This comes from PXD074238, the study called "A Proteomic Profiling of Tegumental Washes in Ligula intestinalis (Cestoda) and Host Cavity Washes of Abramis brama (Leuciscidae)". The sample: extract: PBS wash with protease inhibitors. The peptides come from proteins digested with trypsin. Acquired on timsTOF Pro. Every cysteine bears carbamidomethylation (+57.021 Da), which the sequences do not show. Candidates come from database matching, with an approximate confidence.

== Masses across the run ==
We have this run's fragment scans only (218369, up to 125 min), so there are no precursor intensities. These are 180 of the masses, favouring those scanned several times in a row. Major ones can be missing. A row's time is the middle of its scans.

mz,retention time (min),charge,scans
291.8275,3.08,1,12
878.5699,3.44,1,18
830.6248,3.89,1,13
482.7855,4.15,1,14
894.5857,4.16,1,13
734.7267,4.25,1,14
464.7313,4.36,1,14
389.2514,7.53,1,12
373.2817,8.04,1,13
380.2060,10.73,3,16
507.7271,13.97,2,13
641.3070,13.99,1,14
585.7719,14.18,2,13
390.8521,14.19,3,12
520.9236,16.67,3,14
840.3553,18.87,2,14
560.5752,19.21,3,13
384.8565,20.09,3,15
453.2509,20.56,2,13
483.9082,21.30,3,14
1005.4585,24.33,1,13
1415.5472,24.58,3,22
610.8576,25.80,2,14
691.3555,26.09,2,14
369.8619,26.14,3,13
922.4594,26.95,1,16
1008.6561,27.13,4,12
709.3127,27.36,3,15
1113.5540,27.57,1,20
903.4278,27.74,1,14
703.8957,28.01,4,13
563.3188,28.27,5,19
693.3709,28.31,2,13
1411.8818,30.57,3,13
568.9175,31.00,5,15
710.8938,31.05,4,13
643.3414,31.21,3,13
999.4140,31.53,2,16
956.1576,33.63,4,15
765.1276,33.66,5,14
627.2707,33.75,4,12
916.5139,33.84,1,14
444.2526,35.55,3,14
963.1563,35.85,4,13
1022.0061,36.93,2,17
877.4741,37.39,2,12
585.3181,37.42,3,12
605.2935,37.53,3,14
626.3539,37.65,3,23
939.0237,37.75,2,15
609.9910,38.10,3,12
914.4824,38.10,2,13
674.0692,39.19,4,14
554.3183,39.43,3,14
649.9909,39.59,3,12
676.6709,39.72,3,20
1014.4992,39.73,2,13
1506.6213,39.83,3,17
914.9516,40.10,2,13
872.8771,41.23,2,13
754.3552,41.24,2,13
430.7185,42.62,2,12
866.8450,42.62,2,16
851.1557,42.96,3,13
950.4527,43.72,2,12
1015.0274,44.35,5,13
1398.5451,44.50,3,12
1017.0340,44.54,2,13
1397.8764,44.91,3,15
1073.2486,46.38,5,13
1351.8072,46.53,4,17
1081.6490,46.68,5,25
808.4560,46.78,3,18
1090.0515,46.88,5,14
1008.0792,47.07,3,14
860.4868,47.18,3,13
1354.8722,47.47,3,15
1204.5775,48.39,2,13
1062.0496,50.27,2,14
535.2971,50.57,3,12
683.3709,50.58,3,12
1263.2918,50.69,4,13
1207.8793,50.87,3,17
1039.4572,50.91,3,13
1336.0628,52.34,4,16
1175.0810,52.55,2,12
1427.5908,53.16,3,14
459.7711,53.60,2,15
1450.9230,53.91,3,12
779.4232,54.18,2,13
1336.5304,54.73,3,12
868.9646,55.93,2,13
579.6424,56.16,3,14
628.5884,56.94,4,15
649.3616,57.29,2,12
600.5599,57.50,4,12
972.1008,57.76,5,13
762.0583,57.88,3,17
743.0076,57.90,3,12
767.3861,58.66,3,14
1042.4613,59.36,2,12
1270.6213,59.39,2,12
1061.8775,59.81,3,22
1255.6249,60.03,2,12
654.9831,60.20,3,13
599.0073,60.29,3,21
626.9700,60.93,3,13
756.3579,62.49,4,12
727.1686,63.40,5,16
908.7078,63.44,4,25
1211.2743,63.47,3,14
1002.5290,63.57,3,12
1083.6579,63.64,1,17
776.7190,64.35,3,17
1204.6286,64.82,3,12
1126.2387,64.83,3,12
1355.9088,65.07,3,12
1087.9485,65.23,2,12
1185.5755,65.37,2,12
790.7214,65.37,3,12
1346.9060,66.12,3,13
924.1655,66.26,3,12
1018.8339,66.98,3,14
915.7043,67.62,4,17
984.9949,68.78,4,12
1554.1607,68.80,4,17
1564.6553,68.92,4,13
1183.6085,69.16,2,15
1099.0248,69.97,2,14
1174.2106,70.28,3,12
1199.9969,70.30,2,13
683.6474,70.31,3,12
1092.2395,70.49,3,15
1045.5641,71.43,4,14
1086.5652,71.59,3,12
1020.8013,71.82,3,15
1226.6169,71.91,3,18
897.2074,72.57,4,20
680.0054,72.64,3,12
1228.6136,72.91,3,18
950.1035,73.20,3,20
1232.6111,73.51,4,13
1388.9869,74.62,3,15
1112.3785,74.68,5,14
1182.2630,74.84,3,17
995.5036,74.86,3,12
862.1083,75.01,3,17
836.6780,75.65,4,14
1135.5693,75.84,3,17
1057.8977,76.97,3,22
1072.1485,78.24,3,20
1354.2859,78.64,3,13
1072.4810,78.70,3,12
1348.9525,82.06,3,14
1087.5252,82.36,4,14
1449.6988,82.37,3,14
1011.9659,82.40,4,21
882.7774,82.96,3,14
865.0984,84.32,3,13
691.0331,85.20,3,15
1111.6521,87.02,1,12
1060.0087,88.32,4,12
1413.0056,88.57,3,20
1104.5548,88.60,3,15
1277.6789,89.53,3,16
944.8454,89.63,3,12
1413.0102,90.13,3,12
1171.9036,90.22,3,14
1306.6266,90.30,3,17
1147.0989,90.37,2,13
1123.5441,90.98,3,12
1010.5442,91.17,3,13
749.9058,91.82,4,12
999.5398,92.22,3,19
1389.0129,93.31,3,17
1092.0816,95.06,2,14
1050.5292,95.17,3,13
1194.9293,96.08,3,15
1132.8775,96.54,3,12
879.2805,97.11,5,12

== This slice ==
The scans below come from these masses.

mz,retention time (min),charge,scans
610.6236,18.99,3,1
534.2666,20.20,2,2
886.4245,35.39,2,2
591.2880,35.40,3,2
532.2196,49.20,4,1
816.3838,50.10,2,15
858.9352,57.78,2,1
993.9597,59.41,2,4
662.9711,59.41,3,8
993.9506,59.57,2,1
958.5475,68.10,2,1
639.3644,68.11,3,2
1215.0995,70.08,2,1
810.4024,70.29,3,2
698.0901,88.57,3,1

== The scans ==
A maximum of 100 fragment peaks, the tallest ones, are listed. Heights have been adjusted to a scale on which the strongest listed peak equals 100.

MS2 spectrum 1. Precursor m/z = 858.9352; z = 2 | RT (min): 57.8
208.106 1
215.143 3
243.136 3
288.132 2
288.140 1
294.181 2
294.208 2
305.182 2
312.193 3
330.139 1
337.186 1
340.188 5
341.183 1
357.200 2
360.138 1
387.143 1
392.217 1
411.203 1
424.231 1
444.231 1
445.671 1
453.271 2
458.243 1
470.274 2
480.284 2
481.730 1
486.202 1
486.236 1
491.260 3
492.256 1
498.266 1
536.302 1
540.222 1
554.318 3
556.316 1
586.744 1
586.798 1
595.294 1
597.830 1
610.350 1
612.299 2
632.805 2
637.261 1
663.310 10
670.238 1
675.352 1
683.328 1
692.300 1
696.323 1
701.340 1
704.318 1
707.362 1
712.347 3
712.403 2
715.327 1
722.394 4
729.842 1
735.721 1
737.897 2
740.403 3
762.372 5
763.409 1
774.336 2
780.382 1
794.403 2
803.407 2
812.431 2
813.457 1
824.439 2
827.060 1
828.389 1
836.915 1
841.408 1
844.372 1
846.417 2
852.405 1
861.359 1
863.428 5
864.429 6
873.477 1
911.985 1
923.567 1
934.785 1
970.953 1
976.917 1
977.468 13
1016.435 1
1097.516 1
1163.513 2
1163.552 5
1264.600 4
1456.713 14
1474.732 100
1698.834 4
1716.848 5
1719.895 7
Fragment assignments:
ion	m/z
y3 +TGK	305.182
y4 +W	491.260
y6 +GD	663.310
y7 +V	762.372
y8 +T	863.428
y9 +N	977.468
y10 +W	1163.552
y11 +T	1264.600
y11^2	632.805
y13 +PI	1474.732
b2 +IE	243.136
b3 +P	340.188
b4 +I	453.271
b5 +T	554.318
b6 +W	740.403
y13-H2O	1456.713
b5-H2O	536.302
b6-H2O	722.394
a2	215.143
a3	312.193
a6	712.403
int. TW	288.132
Call: IEPITWNTVGDWTGK
P(correct): 0.99

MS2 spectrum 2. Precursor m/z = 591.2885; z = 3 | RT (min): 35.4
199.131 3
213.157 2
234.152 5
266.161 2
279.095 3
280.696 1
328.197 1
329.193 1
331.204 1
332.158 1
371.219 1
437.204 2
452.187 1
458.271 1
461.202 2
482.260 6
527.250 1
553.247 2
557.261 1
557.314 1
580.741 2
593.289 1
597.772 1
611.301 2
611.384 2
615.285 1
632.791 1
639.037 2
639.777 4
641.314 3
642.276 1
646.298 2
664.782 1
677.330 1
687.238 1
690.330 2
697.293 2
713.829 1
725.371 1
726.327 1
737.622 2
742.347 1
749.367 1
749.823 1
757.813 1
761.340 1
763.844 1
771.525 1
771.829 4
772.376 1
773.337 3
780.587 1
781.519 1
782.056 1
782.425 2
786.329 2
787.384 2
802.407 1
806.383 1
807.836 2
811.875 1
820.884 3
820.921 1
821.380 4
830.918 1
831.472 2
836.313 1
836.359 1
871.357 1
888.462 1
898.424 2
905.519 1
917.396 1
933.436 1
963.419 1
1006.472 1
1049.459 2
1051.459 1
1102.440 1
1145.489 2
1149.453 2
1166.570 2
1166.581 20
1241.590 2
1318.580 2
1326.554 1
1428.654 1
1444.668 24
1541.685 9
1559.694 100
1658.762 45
Fragment assignments:
ion	m/z
y4	482.260
y5 +E	611.301
y10	1166.581
y11^2 +D	641.314
y12 +Y	1444.668
y13 +D	1559.694
y14 +V	1658.762
b2 +IV	213.157
b8	933.436
y5-H2O	593.289
y11-NH3^2	632.791
y12-H2O^2	713.829
y13-H2O	1541.685
y13-NH3^2	771.829
y14-H2O^2	820.884
y14-NH3^2	821.380
b13-NH3^2	761.340
int. DY	279.095
Call: IVDYDGNRDLETFSK
P(correct): 0.99

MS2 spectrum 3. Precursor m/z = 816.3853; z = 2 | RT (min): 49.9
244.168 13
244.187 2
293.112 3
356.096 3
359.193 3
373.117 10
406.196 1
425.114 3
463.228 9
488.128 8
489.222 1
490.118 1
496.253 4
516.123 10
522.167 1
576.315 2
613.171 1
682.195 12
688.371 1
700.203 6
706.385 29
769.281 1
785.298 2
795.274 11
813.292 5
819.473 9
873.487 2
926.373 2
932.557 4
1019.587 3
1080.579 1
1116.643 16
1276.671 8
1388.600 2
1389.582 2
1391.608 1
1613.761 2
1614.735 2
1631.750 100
Fragment assignments: nothing assigned
Call: no peptide assigned

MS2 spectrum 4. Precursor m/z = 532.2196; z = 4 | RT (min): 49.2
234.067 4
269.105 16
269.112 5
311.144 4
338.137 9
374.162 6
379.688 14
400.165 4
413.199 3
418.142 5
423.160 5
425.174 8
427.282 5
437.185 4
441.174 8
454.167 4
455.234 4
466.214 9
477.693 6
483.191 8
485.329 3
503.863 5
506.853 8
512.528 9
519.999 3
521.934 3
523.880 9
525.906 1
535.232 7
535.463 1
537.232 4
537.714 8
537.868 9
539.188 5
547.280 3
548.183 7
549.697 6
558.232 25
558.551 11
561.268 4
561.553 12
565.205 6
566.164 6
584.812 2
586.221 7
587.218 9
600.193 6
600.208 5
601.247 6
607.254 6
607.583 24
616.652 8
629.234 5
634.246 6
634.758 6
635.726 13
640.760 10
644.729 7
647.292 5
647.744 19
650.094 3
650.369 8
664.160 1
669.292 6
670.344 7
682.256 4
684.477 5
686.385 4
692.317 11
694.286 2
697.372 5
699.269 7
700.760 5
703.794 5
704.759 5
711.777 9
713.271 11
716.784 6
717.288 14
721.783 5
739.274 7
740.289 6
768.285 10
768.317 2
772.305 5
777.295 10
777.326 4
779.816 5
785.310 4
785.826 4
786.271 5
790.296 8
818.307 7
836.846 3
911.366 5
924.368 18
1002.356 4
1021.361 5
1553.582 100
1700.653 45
Fragment assignments:
ion	m/z
b2 +MH	269.105
b5 +SED	600.208
b10^2	587.218
b11^2 +D	644.729
b12^2 +H	713.271
b13 +Q	1553.582
b13^2	777.295
b14 +F	1700.653
b15^2 +F	924.368
b11-H2O^2	635.726
b13-H2O^2	768.285
Call: MHSEDSPDHHDHQFFFL
P(correct): 0.90

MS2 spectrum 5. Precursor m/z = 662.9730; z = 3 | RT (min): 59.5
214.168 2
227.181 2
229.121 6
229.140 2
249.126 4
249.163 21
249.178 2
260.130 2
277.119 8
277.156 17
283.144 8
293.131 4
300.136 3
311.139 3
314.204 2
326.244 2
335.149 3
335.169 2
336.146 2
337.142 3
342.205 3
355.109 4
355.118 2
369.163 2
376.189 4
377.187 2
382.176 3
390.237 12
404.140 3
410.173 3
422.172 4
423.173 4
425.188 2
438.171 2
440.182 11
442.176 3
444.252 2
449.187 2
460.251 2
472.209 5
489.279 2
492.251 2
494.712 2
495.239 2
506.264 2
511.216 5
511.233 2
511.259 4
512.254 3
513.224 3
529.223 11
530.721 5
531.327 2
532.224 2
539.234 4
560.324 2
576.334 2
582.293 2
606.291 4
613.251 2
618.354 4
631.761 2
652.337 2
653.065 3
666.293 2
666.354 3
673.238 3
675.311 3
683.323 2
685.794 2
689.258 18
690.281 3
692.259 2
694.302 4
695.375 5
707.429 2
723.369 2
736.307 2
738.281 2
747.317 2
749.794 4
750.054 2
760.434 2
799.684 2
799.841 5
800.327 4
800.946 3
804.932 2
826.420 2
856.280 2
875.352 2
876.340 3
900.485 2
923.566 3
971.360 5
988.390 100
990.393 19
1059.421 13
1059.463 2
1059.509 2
Fragment assignments:
ion	m/z
y2 +CR	335.149
y3 +H	472.209
y4 +G	529.223
y5 +C	689.258
y6 +W	875.352
y6^2	438.171
y7 +P[+15.9949]	988.390
y8 +A	1059.421
y11^2 +EFY	749.794
b2 +YL	277.156
b3 +L	390.237
b5 +VE	618.354
y4-H2O	511.216
y7-NH3	971.360
a2	249.163
int. EF	277.119
int. FY-CO	283.144
int. P[+15.9949]W	300.136
int. FY	311.139
int. LLV	326.244
int. CGH	355.118
int. VEF	376.189
int. FYA	382.176
int. WCG	404.140
int. EFY-H2O	422.172
int. EFY	440.182
Call: YLLVEFYAP[+15.9949]WCGHCR
P(correct): 0.85
Close rivals: something unlisted - 0.15

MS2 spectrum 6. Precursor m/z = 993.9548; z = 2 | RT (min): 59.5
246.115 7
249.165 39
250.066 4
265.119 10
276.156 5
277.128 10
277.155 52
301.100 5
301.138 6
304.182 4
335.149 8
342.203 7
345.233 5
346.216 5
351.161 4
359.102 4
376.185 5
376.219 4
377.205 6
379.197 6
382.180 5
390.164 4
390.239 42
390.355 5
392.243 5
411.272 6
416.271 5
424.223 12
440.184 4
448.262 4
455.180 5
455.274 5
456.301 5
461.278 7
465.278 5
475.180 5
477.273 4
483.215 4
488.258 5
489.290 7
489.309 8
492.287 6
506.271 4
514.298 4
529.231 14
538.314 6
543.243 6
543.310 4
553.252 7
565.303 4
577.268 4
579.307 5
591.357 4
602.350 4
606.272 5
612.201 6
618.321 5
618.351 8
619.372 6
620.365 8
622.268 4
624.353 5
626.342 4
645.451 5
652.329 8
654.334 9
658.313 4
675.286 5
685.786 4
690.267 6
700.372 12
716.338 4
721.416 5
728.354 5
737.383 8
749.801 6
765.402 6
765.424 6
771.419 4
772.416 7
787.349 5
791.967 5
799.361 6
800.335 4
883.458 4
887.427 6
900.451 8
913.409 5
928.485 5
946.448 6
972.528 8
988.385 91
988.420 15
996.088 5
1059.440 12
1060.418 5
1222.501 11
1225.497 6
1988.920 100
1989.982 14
Fragment assignments:
ion	m/z
y2 +CR	335.149
y4 +GH	529.231
y7 +P[+15.9949]WC	988.385
y8 +A	1059.440
y9 +Y	1222.501
y11^2 +EF	749.801
b2 +YL	277.155
b3 +L	390.239
b4 +V	489.309
b5 +E	618.351
b6 +F	765.424
b7 +Y	928.485
y3-NH3	455.180
a2	249.165
int. LVE	342.203
int. VEF	376.185
int. FYA	382.180
int. EFY	440.184
Call: YLLVEFYAP[+15.9949]WCGHCR
P(correct): 0.45
Close rivals: YLLVEFYAPW[+15.9949]CGHCR - 0.30; something unlisted - 0.25

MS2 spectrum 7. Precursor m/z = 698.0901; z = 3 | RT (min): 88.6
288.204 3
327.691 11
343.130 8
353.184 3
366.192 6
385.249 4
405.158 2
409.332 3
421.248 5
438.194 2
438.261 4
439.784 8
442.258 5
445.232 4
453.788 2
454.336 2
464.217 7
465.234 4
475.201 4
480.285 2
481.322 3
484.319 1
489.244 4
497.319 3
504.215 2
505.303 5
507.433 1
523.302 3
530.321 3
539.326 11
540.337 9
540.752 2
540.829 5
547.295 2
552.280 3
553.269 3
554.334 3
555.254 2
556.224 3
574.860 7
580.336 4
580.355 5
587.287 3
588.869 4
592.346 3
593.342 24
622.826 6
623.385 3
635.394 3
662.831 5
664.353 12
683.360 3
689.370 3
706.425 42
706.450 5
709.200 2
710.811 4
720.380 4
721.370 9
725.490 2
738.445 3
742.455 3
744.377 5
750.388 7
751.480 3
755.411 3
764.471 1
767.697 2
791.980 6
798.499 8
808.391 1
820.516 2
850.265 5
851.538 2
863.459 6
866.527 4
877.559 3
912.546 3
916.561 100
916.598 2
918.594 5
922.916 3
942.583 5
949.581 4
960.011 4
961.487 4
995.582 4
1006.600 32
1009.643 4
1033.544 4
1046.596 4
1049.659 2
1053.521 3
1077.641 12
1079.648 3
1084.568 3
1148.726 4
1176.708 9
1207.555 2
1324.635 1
Fragment assignments:
ion	m/z
y2 +LR	288.204
y5 +ASF	593.342
y6 +L	706.425
y8 +PI	916.561
b4	497.319
b8	877.559
b9 +E	1006.600
b10 +A	1077.641
b10^2	539.326
b11 +V	1176.708
b4-NH3	480.285
b10-H2O^2	530.321
b11-NH3^2	580.355
Call: INLRPILGEAVPILASFLR
P(correct): 0.90

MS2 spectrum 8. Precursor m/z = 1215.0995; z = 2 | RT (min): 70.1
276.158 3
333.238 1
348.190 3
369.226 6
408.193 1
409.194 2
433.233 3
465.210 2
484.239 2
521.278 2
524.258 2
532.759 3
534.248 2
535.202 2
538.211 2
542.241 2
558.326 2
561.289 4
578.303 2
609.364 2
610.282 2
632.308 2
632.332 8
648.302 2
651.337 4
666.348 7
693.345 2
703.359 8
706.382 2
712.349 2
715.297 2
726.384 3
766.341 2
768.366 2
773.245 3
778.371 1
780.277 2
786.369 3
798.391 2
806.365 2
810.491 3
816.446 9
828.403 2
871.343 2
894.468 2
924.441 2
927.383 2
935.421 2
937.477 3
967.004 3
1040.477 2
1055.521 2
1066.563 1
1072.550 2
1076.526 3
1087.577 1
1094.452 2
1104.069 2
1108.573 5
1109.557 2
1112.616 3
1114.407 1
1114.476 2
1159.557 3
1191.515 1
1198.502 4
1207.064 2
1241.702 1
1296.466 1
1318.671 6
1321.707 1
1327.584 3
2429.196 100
Fragment assignments:
ion	m/z
y2 +EK	276.158
y5 +EGV	561.289
y6 +A	632.332
y7 +A	703.359
y8 +I	816.446
b4	521.278
b5 +G	578.303
b7 +SY	828.403
b9-H2O	1040.477
precursor	2429.196
Call: IPFYGSYTEMDPVIIAAEGVEK
P(correct): 0.90

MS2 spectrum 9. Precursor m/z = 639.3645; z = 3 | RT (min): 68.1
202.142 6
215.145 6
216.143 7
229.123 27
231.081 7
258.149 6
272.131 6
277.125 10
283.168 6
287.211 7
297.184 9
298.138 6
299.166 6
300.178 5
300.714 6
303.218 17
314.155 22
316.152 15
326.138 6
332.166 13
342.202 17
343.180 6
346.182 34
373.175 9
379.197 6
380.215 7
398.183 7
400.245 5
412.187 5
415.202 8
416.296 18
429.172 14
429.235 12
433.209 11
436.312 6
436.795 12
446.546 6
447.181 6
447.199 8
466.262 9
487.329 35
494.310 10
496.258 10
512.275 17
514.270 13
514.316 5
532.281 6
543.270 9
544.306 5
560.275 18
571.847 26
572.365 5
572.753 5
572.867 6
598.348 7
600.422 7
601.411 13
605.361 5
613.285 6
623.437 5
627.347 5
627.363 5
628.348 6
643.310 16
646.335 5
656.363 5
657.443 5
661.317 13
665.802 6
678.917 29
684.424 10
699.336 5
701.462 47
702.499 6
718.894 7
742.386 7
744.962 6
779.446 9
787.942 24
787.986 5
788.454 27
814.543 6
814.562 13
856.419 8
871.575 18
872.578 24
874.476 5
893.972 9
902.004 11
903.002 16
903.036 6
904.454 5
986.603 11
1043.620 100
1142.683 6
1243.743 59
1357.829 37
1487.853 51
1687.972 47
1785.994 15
Fragment assignments:
ion	m/z
y2 +KR	303.218
y3 +I	416.296
y4 +A	487.329
y5 +L	600.422
y5^2	300.714
y6 +T	701.462
y7 +L	814.543
y8 +G	871.575
y9 +D	986.603
y10 +G	1043.620
y11 +V	1142.683
y11^2	571.847
y12 +T	1243.743
y13^2 +L	678.917
y14 +M	1487.853
y15^2 +S	787.942
y16 +L	1687.972
y17^2 +D	902.004
b3 +IDL	342.202
b4 +S	429.235
b5 +M	560.275
y15-NH3^2	779.446
y17-NH3	1785.994
a5	532.281
int. DLS-H2O	298.138
int. LSM-H2O	314.155
int. DLS	316.152
int. LSM	332.166
int. SMLT	433.209
Call: IDLSMLTVGDGLTLAIKR
P(correct): 0.99

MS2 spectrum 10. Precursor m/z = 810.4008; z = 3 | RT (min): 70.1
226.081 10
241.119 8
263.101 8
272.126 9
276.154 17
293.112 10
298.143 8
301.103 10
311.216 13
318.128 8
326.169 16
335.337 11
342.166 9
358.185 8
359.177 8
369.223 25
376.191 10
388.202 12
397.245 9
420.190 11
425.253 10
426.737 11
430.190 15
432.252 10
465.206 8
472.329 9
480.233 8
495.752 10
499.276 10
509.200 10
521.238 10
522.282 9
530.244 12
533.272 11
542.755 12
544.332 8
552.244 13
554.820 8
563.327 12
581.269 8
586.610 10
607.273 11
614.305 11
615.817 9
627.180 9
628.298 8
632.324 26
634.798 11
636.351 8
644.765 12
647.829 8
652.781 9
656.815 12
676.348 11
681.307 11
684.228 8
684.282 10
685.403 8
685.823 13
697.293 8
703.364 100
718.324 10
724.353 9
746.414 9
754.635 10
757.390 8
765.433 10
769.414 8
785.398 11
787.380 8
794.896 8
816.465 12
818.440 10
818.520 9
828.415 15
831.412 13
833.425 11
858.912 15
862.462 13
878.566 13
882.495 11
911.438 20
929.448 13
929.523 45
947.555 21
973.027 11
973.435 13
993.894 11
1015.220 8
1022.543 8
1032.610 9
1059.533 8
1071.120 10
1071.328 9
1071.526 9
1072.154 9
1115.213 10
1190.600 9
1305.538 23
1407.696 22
The same neutral mass as scan 8, in a different charge state and at about the same time. Recurring here: scan 8's y2, y6 and y7.
Fragment assignments:
ion	m/z
y2 +EK	276.154
y4 +GV	432.252
y6 +AE	632.324
y7 +A	703.364
y9 +II	929.523
y11^2 +PV	563.327
b8	929.448
y6-H2O	614.305
y11-NH3^2	554.820
b8-H2O	911.438
int. AAE	272.126
int. PFYGS	552.244
Call: IPFYGSYTEMDPVIIAAEGVEK
P(correct): 0.90

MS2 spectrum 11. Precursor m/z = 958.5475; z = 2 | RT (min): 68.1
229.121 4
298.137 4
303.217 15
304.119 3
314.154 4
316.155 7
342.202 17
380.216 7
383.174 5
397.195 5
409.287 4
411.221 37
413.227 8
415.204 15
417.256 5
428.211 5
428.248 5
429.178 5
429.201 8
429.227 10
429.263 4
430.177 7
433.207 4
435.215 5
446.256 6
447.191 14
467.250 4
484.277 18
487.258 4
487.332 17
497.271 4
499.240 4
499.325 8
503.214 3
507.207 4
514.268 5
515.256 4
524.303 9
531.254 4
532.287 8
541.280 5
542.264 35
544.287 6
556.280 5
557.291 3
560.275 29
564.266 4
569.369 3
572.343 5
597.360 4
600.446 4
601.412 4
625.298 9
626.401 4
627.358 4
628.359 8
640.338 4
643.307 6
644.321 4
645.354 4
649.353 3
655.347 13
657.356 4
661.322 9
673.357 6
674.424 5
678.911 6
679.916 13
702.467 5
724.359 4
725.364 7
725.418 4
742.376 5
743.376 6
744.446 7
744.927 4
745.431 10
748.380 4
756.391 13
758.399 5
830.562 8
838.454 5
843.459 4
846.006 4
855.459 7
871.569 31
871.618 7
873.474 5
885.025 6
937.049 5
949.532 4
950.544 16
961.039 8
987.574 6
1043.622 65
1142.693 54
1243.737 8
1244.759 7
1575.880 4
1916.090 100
Same neutral mass as scan 9, in a different charge state and at about the same time. Recurring here: scan 9's b5, y2, y4, y8, y10, y11, y12 and y13^2.
Fragment assignments:
ion	m/z
y2 +KR	303.217
y4 +AI	487.332
y8	871.569
y10 +GD	1043.622
y11 +V	1142.693
y12 +T	1243.737
y13^2 +L	678.911
y14^2 +M	744.446
b2 +ID	229.121
b3 +L	342.202
b4 +S	429.227
b5 +M	560.275
b6 +L	673.357
b8 +TV	873.474
b4-H2O	411.221
b5-H2O	542.264
b6-H2O	655.347
b7-H2O	756.391
b8-H2O	855.459
precursor-H2O^2	949.532
precursor	1916.090
int. DLSM	447.191
Call: IDLSMLTVGDGLTLAIKR
P(correct): 0.99

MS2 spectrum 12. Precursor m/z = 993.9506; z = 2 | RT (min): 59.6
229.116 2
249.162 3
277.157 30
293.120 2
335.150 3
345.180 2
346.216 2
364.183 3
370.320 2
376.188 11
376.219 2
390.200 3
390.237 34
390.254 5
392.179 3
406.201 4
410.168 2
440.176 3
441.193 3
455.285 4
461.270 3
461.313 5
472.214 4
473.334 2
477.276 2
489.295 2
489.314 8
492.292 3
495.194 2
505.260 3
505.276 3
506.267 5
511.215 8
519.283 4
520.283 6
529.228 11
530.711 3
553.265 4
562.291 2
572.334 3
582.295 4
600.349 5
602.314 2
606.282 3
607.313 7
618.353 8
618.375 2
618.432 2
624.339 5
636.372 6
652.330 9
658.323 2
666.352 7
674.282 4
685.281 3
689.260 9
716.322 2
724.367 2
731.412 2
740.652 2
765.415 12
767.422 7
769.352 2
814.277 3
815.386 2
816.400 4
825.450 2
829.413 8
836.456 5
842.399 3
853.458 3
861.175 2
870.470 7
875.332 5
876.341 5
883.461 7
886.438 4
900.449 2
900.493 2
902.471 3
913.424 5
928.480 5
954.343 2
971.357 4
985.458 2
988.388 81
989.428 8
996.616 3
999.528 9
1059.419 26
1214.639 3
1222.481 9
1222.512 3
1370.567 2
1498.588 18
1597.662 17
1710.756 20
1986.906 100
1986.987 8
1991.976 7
The same neutral mass as scan 5, in a different charge state and at about the same time. Recurring here: scan 5's b3, b5, y2, y3, y4, y5, y7 and y8.
Fragment assignments:
ion	m/z
y2 +CR	335.150
y3 +H	472.214
y4 +G	529.228
y5 +C	689.260
y6 +W	875.332
y7 +P[+15.9949]	988.388
y8 +A	1059.419
y9 +Y	1222.481
y10^2 +F	685.281
y11 +E	1498.588
y12 +V	1597.662
y13 +L	1710.756
b2 +YL	277.157
b3 +L	390.237
b4 +V	489.314
b5 +E	618.353
b6 +F	765.415
b7 +Y	928.480
b8 +A	999.528
y7-NH3	971.357
b5-H2O	600.349
a2	249.162
a4	461.313
precursor-NH3^2	985.458
precursor	1986.906
int. VE	229.116
int. VEF	376.188
int. LLVE	455.285
int. EFYA	511.215
int. P[+15.9949]WCGHC	814.277
y6 isotope	876.341
Call: YLLVEFYAP[+15.9949]WCGHCR
P(correct): 0.70
Close rivals: something unlisted - 0.30

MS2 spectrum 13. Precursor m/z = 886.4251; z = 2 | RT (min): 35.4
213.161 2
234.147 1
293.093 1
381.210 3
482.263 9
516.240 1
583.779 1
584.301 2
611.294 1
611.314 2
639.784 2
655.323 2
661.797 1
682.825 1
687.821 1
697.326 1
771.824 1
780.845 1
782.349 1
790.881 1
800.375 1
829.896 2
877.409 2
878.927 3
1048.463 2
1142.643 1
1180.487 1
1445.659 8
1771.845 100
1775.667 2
The same neutral mass as scan 2, in a different charge state and at about the same time. Recurring here: scan 2's b2, y4 and y5.
Fragment assignments:
ion	m/z
y2 +SK	234.147
y3 +F	381.210
y4 +T	482.263
y5 +E	611.294
y14^2	829.896
b2 +IV	213.161
b9	1048.463
y13-NH3^2	771.824
b12-NH3^2	687.821
precursor-H2O^2	877.409
Call: IVDYDGNRDLETFSK
P(correct): 0.99

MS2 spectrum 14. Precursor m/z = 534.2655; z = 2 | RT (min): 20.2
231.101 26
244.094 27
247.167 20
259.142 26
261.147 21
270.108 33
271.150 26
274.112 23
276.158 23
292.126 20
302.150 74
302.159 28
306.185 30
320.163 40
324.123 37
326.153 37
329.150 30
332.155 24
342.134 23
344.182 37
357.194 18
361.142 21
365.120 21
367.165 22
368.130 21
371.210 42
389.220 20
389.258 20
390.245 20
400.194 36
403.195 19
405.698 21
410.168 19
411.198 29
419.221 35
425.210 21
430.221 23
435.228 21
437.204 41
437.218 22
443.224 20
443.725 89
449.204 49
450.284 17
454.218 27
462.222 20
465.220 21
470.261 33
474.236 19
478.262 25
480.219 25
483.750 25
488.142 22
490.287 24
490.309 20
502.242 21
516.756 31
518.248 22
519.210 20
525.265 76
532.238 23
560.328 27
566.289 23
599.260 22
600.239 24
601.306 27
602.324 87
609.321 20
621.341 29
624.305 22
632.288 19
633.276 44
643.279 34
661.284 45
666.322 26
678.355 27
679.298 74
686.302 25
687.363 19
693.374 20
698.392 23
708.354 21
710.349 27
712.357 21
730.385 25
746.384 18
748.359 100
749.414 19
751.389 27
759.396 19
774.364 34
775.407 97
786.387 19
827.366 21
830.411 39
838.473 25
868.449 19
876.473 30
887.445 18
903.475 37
Fragment assignments:
ion	m/z
y2 +EK	276.158
y4 +TI	490.287
y6 +EE	748.359
y7 +K	876.473
b2 +[+27.9949]-YK	320.163
b3 +E	449.204
b5 +ET	679.298
y7-NH3^2	430.221
b2-H2O	302.150
b5-H2O	661.284
b6-H2O	774.364
precursor-H2O^2	525.265
Call: [+27.9949]-YKEETIEK
P(correct): 0.80
Close rivals: something unlisted - 0.20

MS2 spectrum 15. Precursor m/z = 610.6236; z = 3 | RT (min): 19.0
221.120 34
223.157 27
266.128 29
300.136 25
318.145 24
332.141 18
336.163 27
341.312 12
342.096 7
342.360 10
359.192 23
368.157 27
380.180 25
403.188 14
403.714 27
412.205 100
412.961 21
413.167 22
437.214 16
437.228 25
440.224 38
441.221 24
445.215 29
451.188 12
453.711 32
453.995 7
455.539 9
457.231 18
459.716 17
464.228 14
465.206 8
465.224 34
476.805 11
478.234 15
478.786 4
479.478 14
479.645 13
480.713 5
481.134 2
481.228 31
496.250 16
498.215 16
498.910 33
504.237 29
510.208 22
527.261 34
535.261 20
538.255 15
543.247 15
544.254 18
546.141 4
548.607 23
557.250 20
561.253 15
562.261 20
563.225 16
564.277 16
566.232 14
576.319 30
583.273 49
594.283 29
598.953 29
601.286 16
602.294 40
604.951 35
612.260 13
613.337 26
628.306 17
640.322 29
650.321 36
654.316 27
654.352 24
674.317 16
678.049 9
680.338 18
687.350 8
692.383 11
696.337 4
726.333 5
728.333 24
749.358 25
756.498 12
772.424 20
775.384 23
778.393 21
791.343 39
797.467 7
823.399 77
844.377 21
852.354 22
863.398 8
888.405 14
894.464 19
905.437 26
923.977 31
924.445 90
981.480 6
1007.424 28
Fragment assignments:
ion	m/z
y3 +PDK	359.192
y4 +H	496.250
y6 +ET	726.333
y7 +P	823.399
y7^2	412.205
y8 +T	924.445
b3 +TPH	336.163
b4 +Q	464.228
b5 +H	601.286
b7^2 +AS	380.180
b8^2 +F	453.711
b9^2 +T	504.237
y4-H2O	478.234
y7-H2O^2	403.188
y9-H2O^2	527.261
b5-H2O	583.273
b6-H2O	654.316
b8-H2O	888.405
b10-NH3^2	544.254
precursor-NH3^3	604.951
int. ETH	368.157
int. PETH	465.206
int. PETHP	562.261
Call: TPHQHASFTPETHPDK
P(correct): 0.99

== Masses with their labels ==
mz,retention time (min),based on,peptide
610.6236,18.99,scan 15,TPHQHASFTPETHPDK
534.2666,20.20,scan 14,[+27.9949]-YKEETIEK (uncertain)
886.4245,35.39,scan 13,IVDYDGNRDLETFSK
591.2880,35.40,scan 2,IVDYDGNRDLETFSK
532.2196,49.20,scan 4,MHSEDSPDHHDHQFFFL
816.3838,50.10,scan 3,unknown
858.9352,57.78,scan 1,IEPITWNTVGDWTGK
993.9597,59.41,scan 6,YLLVEFYAP[+15.9949]WCGHCR (only a guess)
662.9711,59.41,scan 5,YLLVEFYAP[+15.9949]WCGHCR
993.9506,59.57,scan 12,YLLVEFYAP[+15.9949]WCGHCR (uncertain)
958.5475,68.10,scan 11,IDLSMLTVGDGLTLAIKR
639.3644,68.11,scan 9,IDLSMLTVGDGLTLAIKR
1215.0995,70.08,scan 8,IPFYGSYTEMDPVIIAAEGVEK
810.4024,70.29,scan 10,IPFYGSYTEMDPVIIAAEGVEK
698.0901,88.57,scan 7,INLRPILGEAVPILASFLR